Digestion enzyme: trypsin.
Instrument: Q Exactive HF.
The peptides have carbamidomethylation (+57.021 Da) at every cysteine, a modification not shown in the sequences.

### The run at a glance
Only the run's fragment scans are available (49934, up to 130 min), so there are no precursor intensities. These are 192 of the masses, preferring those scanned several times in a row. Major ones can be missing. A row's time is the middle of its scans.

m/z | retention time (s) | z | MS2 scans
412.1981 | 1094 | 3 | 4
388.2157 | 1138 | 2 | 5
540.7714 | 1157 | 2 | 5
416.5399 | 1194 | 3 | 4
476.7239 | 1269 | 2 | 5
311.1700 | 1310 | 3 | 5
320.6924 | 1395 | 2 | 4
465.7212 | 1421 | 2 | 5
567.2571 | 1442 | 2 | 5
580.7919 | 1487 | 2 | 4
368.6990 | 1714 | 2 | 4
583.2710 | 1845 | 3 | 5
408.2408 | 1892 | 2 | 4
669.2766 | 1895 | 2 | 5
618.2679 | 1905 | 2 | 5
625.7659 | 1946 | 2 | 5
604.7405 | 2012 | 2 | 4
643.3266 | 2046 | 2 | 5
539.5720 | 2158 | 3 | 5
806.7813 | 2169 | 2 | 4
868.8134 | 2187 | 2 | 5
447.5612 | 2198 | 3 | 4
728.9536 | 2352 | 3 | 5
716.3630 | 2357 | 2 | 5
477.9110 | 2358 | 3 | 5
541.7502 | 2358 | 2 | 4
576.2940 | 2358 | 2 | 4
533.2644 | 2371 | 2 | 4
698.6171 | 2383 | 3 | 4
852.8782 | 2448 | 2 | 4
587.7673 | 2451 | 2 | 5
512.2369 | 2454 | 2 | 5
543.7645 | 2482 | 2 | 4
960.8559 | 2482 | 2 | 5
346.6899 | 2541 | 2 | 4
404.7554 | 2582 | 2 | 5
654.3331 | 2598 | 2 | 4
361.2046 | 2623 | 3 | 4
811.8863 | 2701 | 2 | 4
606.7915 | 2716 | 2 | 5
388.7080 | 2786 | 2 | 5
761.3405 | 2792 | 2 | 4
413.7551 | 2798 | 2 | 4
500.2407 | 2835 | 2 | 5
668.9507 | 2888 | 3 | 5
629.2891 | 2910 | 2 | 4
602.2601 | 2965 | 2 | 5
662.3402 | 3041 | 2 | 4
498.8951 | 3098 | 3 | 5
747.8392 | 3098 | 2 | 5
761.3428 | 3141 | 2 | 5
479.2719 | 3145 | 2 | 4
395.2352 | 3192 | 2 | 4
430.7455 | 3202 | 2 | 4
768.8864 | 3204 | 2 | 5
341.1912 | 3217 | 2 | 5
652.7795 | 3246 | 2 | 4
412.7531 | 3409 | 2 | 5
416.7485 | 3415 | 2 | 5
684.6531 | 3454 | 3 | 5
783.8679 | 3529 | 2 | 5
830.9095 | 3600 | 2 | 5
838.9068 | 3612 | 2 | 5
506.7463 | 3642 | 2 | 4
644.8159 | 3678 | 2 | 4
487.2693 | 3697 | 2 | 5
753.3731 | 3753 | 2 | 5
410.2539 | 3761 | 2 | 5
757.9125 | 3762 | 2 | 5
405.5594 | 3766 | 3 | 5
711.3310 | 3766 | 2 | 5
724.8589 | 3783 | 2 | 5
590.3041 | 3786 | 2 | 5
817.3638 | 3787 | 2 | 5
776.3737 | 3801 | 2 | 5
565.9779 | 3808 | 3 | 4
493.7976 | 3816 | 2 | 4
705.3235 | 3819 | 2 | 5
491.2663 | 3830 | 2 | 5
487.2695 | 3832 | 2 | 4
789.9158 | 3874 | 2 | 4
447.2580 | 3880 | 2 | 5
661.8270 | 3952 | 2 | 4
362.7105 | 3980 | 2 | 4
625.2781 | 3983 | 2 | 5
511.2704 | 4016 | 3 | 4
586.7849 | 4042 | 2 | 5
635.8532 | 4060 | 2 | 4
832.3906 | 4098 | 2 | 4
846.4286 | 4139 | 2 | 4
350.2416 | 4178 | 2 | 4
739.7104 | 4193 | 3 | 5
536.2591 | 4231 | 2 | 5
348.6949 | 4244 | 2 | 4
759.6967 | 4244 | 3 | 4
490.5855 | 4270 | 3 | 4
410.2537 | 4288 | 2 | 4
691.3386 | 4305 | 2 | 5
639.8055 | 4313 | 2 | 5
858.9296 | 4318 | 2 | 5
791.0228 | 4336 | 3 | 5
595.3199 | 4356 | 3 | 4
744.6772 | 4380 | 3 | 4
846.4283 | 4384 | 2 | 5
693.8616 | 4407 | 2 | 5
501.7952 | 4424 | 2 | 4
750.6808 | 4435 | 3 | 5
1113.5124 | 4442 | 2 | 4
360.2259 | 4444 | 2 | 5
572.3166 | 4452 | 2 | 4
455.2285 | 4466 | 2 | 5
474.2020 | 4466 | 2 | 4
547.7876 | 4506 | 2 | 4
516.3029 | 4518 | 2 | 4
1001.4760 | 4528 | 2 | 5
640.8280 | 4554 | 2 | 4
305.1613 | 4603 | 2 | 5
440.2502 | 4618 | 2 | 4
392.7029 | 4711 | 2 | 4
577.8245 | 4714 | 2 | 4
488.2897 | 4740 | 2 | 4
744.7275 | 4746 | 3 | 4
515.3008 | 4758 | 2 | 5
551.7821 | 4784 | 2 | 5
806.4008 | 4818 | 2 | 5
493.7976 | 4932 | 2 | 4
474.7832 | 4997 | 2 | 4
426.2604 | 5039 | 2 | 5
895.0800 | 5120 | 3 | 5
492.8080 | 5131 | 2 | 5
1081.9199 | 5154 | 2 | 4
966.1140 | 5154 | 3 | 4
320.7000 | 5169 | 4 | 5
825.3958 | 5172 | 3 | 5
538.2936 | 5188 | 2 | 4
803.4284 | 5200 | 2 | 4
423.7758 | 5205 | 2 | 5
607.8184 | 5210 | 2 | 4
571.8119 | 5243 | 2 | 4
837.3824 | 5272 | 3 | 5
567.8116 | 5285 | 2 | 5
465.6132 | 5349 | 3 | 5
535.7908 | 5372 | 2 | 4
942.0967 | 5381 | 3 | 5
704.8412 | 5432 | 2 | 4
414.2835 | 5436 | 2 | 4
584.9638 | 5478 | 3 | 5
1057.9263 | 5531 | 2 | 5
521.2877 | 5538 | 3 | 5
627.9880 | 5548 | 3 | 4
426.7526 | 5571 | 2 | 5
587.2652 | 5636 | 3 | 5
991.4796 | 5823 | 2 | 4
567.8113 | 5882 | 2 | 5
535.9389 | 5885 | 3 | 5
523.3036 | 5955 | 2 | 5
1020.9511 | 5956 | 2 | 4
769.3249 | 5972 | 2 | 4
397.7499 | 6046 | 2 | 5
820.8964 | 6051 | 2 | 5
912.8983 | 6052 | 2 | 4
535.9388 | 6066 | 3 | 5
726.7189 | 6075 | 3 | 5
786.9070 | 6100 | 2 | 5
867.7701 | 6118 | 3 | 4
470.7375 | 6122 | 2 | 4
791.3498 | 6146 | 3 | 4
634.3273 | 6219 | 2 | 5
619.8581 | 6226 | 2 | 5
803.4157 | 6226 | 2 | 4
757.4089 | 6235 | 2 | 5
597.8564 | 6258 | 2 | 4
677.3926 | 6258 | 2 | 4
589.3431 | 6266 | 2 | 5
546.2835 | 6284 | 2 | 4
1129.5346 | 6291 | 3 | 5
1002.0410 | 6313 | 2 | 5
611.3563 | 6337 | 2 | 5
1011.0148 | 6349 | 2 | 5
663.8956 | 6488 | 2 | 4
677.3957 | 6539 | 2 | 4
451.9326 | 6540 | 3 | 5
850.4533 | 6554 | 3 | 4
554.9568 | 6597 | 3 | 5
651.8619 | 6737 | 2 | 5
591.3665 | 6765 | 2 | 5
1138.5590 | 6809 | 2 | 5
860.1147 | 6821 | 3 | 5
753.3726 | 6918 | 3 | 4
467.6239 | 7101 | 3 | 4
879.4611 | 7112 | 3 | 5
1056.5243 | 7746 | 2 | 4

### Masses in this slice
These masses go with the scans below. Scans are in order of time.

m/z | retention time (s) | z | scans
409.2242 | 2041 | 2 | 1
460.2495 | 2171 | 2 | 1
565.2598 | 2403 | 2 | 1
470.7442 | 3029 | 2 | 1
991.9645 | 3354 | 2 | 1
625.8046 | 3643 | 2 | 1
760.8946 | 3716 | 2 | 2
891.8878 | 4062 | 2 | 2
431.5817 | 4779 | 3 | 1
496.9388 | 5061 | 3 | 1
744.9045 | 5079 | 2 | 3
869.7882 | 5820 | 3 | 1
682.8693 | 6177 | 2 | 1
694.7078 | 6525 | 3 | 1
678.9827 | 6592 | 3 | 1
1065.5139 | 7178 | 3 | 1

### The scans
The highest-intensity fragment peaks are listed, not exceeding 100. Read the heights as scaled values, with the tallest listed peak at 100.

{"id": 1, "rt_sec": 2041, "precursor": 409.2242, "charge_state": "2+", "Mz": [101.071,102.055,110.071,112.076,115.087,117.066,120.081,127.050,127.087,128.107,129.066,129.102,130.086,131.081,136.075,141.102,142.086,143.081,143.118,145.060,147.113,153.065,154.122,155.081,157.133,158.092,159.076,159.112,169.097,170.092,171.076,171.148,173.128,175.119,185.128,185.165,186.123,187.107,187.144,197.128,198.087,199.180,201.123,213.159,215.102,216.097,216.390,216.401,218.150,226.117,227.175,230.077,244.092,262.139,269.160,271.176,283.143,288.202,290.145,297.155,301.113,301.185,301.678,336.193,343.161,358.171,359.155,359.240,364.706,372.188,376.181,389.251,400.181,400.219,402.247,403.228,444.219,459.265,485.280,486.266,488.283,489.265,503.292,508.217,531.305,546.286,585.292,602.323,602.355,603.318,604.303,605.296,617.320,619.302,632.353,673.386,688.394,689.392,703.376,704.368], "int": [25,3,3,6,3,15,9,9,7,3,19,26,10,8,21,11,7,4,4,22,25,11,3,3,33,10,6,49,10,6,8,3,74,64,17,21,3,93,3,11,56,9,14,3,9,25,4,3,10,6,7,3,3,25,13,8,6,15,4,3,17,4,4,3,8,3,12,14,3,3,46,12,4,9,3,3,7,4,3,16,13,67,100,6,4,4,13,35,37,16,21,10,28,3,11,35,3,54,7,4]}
Putative IDs:
#1 GSALINDK - 90%
Labelled peaks: 117.066 a2, 127.050 b2-H2O, 129.102 y1-H2O, 130.086 y1-NH3, 145.060 b2, 147.113 y1, 198.087 b3-H2O, 216.097 b3, 262.139 y2, 301.678 y5++, 343.161 int(IND), 358.171 y3-H2O, 359.155 y3-NH3, 376.181 y3, 400.219 precursor-H2O++, 489.265 y4, 602.355 y5, 673.386 y6

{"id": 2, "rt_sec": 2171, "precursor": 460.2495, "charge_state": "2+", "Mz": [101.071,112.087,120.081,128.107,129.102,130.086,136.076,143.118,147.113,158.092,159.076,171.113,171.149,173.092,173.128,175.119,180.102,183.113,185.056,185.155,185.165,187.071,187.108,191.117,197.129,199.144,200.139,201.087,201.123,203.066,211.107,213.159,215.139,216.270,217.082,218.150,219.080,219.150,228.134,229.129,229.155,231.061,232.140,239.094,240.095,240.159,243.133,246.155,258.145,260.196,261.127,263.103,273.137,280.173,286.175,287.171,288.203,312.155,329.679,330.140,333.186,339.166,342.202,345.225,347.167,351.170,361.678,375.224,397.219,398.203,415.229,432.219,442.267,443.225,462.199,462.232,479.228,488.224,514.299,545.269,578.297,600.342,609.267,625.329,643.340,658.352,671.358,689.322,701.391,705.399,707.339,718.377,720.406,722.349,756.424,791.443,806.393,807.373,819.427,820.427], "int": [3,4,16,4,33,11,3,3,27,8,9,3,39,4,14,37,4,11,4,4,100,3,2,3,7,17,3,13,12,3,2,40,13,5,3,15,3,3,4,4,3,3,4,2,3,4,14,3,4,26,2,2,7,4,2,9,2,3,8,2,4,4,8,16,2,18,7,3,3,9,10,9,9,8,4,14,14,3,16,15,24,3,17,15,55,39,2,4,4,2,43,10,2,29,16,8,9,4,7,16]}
Putative IDs:
#1 VLEVQGM[+15.9949]K - 99%
Labelled peaks: 101.071 imm(Q), 129.102 y1-H2O, 130.086 y1-NH3, 147.113 y1, 185.165 a2, 213.159 b2, 287.171 y3-CH4SO, 342.202 b3, 351.170 y3, 415.229 y4-CH4SO, 462.199 y4-NH3, 479.228 y4, 514.299 y5-CH4SO, 578.297 y5, 643.340 y6-CH4SO, 689.322 y6-H2O, 707.339 y6, 756.424 y7-CH4SO, 820.427 y7

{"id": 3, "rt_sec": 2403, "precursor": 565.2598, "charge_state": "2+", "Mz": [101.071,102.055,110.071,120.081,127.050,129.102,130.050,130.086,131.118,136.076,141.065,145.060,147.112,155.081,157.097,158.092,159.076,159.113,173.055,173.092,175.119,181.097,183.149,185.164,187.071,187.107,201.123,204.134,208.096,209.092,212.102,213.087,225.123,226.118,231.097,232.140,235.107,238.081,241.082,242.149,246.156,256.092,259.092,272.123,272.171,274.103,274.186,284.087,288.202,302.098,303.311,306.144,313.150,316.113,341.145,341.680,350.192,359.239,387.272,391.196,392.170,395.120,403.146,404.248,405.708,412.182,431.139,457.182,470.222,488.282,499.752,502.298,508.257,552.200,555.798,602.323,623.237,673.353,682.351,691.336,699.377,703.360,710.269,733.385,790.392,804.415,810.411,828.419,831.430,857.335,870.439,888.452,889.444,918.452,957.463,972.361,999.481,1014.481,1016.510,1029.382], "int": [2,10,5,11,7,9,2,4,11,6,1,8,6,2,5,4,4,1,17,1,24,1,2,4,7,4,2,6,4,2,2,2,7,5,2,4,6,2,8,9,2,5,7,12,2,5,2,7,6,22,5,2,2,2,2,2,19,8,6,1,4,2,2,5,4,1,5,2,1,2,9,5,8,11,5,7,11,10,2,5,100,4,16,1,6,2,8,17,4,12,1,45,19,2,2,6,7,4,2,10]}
Putative IDs:
#1 N[+0.9840]GEEPNEALR - 99%
Labelled peaks: 102.055 imm(E), 145.060 a2, 158.092 y1-NH3, 173.055 b2, 175.119 y1, 274.103 a3, 284.087 b3-H2O, 288.202 y2, 302.098 b3, 316.113 int(GEE), 341.145 int(EPN), 341.680 y6-NH3++, 350.192 y6++, 359.239 y3, 403.146 a4, 405.708 y7-H2O++, 412.182 int(PNEA), 431.139 b4, 488.282 y4, 602.323 y5, 682.351 y6-NH3, 699.377 y6, 810.411 y7-H2O, 828.419 y7, 957.463 y8, 1014.481 y9

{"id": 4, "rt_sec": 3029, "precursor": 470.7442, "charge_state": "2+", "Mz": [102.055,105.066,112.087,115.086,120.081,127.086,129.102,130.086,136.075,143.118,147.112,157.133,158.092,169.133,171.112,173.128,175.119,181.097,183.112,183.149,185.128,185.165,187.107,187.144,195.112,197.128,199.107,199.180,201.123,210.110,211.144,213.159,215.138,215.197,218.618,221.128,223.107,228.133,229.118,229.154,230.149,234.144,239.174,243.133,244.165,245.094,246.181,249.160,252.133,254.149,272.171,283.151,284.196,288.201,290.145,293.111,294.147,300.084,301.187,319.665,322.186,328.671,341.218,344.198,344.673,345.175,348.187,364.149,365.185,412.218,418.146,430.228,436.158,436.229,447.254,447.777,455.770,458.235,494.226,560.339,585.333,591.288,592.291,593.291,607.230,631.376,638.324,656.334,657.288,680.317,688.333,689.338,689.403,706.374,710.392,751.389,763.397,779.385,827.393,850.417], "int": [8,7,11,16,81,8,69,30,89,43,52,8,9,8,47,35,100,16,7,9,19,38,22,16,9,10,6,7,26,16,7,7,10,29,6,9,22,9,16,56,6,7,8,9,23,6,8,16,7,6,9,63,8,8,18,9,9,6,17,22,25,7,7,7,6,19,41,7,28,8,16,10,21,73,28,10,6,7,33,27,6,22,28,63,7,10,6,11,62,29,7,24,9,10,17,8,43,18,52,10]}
Putative IDs:
#1 LAYVMESK - 70%
#2 anything else - 30%
Labelled peaks: 102.055 imm(E), 129.102 y1-H2O, 130.086 y1-NH3, 136.075 imm(Y), 147.112 y1, 157.133 a2, 185.128 b2, 234.144 y2, 345.175 y3-H2O, 348.187 b3, 447.254 b4, 494.226 y4, 593.291 y5, 689.338 b6-H2O, 827.393 y7

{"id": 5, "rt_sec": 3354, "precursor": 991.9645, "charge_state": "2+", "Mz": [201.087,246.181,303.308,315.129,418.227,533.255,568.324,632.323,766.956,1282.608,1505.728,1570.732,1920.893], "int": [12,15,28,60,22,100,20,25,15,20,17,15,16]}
Putative IDs:
#1 AENVGETTM[+15.9949]STTLVN[+0.9840]GDVK - 90%
Labelled peaks: 201.087 b2, 246.181 y2, 315.129 b3, 418.227 y4, 533.255 y5, 632.323 y6, 1282.608 y12, 1505.728 y15-CH4SO

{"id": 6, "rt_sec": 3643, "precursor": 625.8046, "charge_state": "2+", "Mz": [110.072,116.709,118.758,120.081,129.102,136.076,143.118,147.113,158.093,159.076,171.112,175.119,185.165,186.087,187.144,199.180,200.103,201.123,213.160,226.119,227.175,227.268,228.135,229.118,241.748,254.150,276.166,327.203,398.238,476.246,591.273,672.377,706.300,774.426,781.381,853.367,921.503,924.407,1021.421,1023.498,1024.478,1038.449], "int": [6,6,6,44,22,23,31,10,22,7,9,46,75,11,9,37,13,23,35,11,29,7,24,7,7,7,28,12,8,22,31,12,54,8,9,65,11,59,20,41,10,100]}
Putative IDs:
#1 VLNAFDDAETR - 99%
Labelled peaks: 120.081 imm(F), 158.093 y1-NH3, 175.119 y1, 185.165 a2, 186.087 int(NA), 213.160 b2, 228.135 int(LN), 276.166 y2, 327.203 b3, 398.238 b4, 476.246 y4, 591.273 y5, 706.300 y6, 853.367 y7, 924.407 y8, 1021.421 y9-NH3, 1038.449 y9

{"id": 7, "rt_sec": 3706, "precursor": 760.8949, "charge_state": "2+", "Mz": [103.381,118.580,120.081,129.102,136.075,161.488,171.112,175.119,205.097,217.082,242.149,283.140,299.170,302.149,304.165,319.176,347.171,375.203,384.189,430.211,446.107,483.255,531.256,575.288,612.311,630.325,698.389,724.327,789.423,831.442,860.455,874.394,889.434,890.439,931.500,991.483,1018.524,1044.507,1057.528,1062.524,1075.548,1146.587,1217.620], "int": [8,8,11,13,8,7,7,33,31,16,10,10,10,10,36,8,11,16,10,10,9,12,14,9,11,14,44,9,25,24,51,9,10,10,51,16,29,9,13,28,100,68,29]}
Putative IDs:
#1 FGVAAGSAATLNQGTR - 99%
Labelled peaks: 120.081 imm(F), 171.112 int(VA), 175.119 y1, 205.097 b2, 242.149 int(VAA), 299.170 int(GVAA), 304.165 b3, 375.203 b4, 575.288 y5, 789.423 y7, 860.455 y8, 931.500 y9, 1018.524 y10, 1057.528 y11-H2O, 1075.548 y11, 1146.587 y12, 1217.620 y13

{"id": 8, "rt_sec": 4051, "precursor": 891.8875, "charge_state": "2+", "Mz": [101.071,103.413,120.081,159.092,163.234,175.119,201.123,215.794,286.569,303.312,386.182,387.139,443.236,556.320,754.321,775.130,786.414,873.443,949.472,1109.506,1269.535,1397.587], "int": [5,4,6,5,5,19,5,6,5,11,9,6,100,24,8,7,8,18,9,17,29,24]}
Putative IDs:
#1 WAQQCCYTEIPGGGR - 99%
Labelled peaks: 101.071 imm(Q), 159.092 imm(W), 175.119 y1, 386.182 b3, 443.236 y5, 556.320 y6, 754.321 y13-H2O++, 786.414 y8, 949.472 y9, 1109.506 y10, 1269.535 y11, 1397.587 y12

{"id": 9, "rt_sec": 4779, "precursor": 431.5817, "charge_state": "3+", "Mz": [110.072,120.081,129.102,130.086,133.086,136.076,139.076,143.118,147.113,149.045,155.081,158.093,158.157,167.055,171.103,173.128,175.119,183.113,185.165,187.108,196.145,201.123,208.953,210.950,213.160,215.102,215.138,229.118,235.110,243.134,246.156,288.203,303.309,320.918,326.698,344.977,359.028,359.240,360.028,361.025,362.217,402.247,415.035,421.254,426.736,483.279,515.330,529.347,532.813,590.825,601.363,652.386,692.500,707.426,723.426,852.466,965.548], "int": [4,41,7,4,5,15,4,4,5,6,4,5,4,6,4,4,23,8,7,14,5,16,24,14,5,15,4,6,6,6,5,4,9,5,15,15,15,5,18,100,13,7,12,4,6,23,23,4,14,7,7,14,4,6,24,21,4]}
Putative IDs:
#1 LDVLEAHLVQR - 99%
Labelled peaks: 110.072 imm(H), 158.093 y1-NH3, 175.119 y1, 201.123 a2, 229.118 b2, 326.698 y5++, 362.217 y6++, 402.247 y3, 421.254 int(AHLV), 426.736 y7++, 483.279 y8++, 515.330 y4, 532.813 y9++, 652.386 y5, 723.426 y6, 852.466 y7, 965.548 y8

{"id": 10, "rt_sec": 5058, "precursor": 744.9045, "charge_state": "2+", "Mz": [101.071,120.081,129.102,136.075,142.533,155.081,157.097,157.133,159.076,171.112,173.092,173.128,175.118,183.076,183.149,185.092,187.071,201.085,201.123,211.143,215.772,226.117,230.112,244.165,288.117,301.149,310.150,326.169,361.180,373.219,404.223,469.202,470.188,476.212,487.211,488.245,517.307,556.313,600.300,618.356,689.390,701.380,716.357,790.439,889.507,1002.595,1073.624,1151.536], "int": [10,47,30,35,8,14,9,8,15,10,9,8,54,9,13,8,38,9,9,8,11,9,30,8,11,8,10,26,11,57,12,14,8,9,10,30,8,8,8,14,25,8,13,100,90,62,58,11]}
Putative IDs:
#1 GETQALVTATLGTAR - 99%
Labelled peaks: 101.071 imm(Q), 155.081 int(TA-H2O), 159.076 a2, 171.112 int(LG), 173.092 int(TA), 173.128 int(VT-CO), 175.118 y1, 187.071 b2, 201.123 int(VT), 230.112 int(TQ), 288.117 b3, 301.149 int(TQA), 404.223 y4, 469.202 b5-H2O, 470.188 b5-NH3, 487.211 b5, 517.307 y5, 600.300 b6, 618.356 y6, 689.390 y7, 790.439 y8, 889.507 y9, 1002.595 y10, 1073.624 y11

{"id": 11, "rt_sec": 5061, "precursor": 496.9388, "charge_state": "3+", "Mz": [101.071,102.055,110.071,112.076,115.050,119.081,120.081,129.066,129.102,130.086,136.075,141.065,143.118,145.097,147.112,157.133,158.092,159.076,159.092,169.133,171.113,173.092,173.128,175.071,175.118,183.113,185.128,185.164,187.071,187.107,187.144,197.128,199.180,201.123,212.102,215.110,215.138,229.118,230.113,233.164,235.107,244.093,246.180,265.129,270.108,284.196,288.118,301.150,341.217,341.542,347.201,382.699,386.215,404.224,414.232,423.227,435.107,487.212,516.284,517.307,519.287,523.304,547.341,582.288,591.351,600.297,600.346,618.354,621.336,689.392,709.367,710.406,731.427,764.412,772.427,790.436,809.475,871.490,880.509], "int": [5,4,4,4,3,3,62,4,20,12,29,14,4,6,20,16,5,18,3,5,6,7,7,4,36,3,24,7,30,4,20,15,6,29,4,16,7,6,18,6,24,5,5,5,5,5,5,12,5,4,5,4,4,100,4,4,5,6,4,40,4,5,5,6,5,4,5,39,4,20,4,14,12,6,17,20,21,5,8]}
The same neutral mass as scan 10, at another charge and at about the same time. The peaks in common include that scan's b5, b6, y1, y4, y5, y6, y7 and y8.
Putative IDs:
#1 GETQALVTATLGTAR - 99%
Labelled peaks: 101.071 imm(Q), 102.055 imm(E), 158.092 y1-NH3, 159.076 a2, 175.118 y1, 187.071 b2, 212.102 int(GTA-H2O), 230.113 int(GTA), 270.108 b3-H2O, 284.196 int(ALV), 288.118 b3, 301.150 int(TQA), 347.201 y3, 386.215 y4-H2O, 404.224 y4, 414.232 int(TQAL), 487.212 b5, 517.307 y5, 582.288 b6-H2O, 600.297 b6, 600.346 y6-H2O, 618.354 y6, 689.392 y7, 772.427 y8-H2O, 790.436 y8, 871.490 y9-H2O

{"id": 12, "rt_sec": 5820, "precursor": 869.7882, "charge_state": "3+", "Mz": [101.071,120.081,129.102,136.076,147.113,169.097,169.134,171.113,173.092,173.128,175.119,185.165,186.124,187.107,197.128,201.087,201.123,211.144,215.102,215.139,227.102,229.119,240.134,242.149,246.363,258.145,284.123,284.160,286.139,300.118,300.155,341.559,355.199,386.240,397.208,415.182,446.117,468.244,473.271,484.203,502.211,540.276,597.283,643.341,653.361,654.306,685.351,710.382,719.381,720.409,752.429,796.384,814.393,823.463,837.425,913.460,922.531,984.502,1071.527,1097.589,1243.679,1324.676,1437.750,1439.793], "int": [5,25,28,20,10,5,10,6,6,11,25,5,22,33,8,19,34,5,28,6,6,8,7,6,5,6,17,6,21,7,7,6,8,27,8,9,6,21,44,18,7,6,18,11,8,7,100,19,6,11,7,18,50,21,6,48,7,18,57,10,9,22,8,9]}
Putative IDs:
#1 DVAESIGLGKPEGALVSAVEPDSPAAK - 99%
Labelled peaks: 129.102 y1-H2O, 147.113 y1, 169.097 int(PA), 171.113 int(VA), 173.092 int(AE-CO), 186.124 int(GK), 187.107 a2, 201.087 int(AE), 201.123 y2-NH3, 215.102 b2, 227.102 int(PE), 229.119 int(VE), 240.134 int(PAA), 242.149 int(GAL), 258.145 a3, 284.123 int(PEG), 286.139 b3, 300.118 int(PDS), 300.155 int(VAE), 355.199 int(KPE), 386.240 y4, 397.208 int(AVEP), 415.182 b4, 468.244 int(PEGAL), 473.271 y5, 484.203 b5-H2O, 502.211 b5, 597.283 b6-H2O, 654.306 b7-H2O, 685.351 y7, 710.382 b15-H2O++, 719.381 b15++, 796.384 y8-H2O, 814.393 y8, 913.460 y9, 984.502 y10, 1071.527 y11, 1324.676 b14, 1437.750 b15

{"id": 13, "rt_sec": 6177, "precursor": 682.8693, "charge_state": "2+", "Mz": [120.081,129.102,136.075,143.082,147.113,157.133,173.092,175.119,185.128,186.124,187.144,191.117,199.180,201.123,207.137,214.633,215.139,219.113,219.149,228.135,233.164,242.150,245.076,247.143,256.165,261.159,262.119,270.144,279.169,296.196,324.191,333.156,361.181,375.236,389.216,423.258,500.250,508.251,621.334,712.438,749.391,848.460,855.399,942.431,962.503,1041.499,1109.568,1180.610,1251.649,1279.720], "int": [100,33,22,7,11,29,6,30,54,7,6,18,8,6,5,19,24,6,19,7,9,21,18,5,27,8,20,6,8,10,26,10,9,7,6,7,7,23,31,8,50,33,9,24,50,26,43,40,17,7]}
Putative IDs:
#1 IAAFNVQIFGER - 99%
Labelled peaks: 120.081 imm(F), 143.082 int(AA), 157.133 a2, 175.119 y1, 185.128 b2, 191.117 int(AF-CO), 219.113 int(AF), 228.135 int(VQ), 233.164 int(IF-CO), 242.150 int(QI), 256.165 b3, 261.159 int(IF), 262.119 int(FN), 333.156 int(AFN), 361.181 y3, 389.216 int(QIF), 500.250 b5-NH3, 508.251 y4, 621.334 y5, 749.391 y6, 848.460 y7, 962.503 y8, 1109.568 y9, 1180.610 y10, 1251.649 y11

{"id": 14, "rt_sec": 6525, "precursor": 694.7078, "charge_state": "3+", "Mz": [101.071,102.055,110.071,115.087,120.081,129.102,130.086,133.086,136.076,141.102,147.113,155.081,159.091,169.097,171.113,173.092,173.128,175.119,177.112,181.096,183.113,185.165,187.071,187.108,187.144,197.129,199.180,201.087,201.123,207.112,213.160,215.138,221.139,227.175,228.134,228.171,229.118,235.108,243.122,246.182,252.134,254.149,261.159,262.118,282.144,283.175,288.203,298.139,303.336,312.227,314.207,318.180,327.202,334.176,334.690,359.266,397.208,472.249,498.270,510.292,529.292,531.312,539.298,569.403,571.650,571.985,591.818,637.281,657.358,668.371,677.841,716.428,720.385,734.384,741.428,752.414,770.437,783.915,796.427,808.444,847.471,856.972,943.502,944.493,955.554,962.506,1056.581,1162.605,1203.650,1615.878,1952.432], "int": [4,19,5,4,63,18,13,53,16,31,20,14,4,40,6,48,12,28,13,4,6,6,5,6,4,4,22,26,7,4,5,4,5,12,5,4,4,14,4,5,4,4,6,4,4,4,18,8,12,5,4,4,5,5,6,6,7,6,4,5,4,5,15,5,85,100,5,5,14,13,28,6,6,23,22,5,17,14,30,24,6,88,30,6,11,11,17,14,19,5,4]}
Putative IDs:
#1 AEPAPPTTLFLFGAHGDLVK isolated at M+1 - 99%
Labelled peaks: 102.055 imm(E), 110.071 imm(H), 120.081 imm(F), 129.102 y1-H2O, 130.086 y1-NH3, 147.113 y1, 173.092 a2, 201.087 b2, 228.171 y2-H2O, 246.182 y2, 298.139 b3, 318.180 int(LFG), 334.690 y6++, 359.266 y3, 397.208 int(PPTT), 472.249 y9++, 510.292 int(PPTTL), 531.312 y5, 657.358 int(PPTTLF), 668.371 y6, 796.427 y8, 808.444 y15++, 856.972 y16++, 943.502 y9, 1056.581 y10, 1203.650 y11, 1615.878 y15

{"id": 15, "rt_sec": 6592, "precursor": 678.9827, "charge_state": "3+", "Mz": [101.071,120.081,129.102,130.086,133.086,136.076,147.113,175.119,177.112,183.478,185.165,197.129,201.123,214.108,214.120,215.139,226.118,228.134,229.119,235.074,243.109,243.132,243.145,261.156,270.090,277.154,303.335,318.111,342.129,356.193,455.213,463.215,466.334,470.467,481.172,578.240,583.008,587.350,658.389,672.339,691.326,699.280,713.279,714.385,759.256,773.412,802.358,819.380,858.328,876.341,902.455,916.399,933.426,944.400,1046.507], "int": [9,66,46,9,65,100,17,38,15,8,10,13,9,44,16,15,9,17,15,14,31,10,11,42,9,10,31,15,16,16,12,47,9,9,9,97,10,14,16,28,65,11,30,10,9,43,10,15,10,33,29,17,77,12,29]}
Putative IDs:
#1 M[+15.9949]STYVDYIINQIDSDNK - 99%
Labelled peaks: 101.071 imm(Q), 129.102 y1-H2O, 130.086 y1-NH3, 136.076 imm(Y), 147.113 y1, 201.123 int(ID-CO), 228.134 int(IN), 229.119 int(ID), 235.074 b2, 243.109 int(NQ), 243.145 y2-H2O, 261.156 y2, 277.154 int(YI), 318.111 b3-H2O, 356.193 int(INQ), 463.215 y4, 481.172 b4-H2O, 578.240 y5, 691.326 y6, 713.279 b6, 802.358 y7-NH3, 819.380 y7, 858.328 b7-H2O, 876.341 b7, 916.399 y8-NH3, 933.426 y8, 1046.507 y9

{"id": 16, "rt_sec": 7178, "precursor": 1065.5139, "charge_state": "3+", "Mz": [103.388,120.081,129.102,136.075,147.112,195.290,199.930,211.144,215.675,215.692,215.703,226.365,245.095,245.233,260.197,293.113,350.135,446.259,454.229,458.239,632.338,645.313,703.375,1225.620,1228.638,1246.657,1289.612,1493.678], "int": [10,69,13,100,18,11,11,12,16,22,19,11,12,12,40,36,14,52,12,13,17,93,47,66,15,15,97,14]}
Putative IDs:
#1 VGNSLVDAFTLQYYEGFPM[+15.9949]DQVAWGEIK isolated at M+1 - 55%
#2 anything else - 45%
Labelled peaks: 120.081 imm(F), 129.102 a2, 136.075 imm(Y), 147.112 y1, 245.095 int(PM[+15.9949]), 260.197 y2, 293.113 int(YE), 350.135 int(YEG), 446.259 y4, 454.229 b5-NH3, 632.338 y5, 645.313 y11++, 703.375 y6, 1225.620 y11-CH4SO, 1289.612 y11

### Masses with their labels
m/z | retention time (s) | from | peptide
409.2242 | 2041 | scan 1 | GSALINDK
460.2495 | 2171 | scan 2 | VLEVQGM[+15.9949]K
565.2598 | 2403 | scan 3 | N[+0.9840]GEEPNEALR
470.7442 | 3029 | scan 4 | LAYVMESK (uncertain)
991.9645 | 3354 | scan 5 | AENVGETTM[+15.9949]STTLVN[+0.9840]GDVK
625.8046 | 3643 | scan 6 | VLNAFDDAETR
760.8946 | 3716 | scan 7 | FGVAAGSAATLNQGTR
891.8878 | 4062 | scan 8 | WAQQCCYTEIPGGGR
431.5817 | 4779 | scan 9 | LDVLEAHLVQR
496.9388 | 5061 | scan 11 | GETQALVTATLGTAR
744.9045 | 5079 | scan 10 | GETQALVTATLGTAR
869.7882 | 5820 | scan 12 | DVAESIGLGKPEGALVSAVEPDSPAAK
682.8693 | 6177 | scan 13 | IAAFNVQIFGER
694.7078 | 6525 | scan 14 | AEPAPPTTLFLFGAHGDLVK isolated at M+1
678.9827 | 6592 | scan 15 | M[+15.9949]STYVDYIINQIDSDNK
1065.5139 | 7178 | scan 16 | VGNSLVDAFTLQYYEGFPM[+15.9949]DQVAWGEIK isolated at M+1 (uncertain)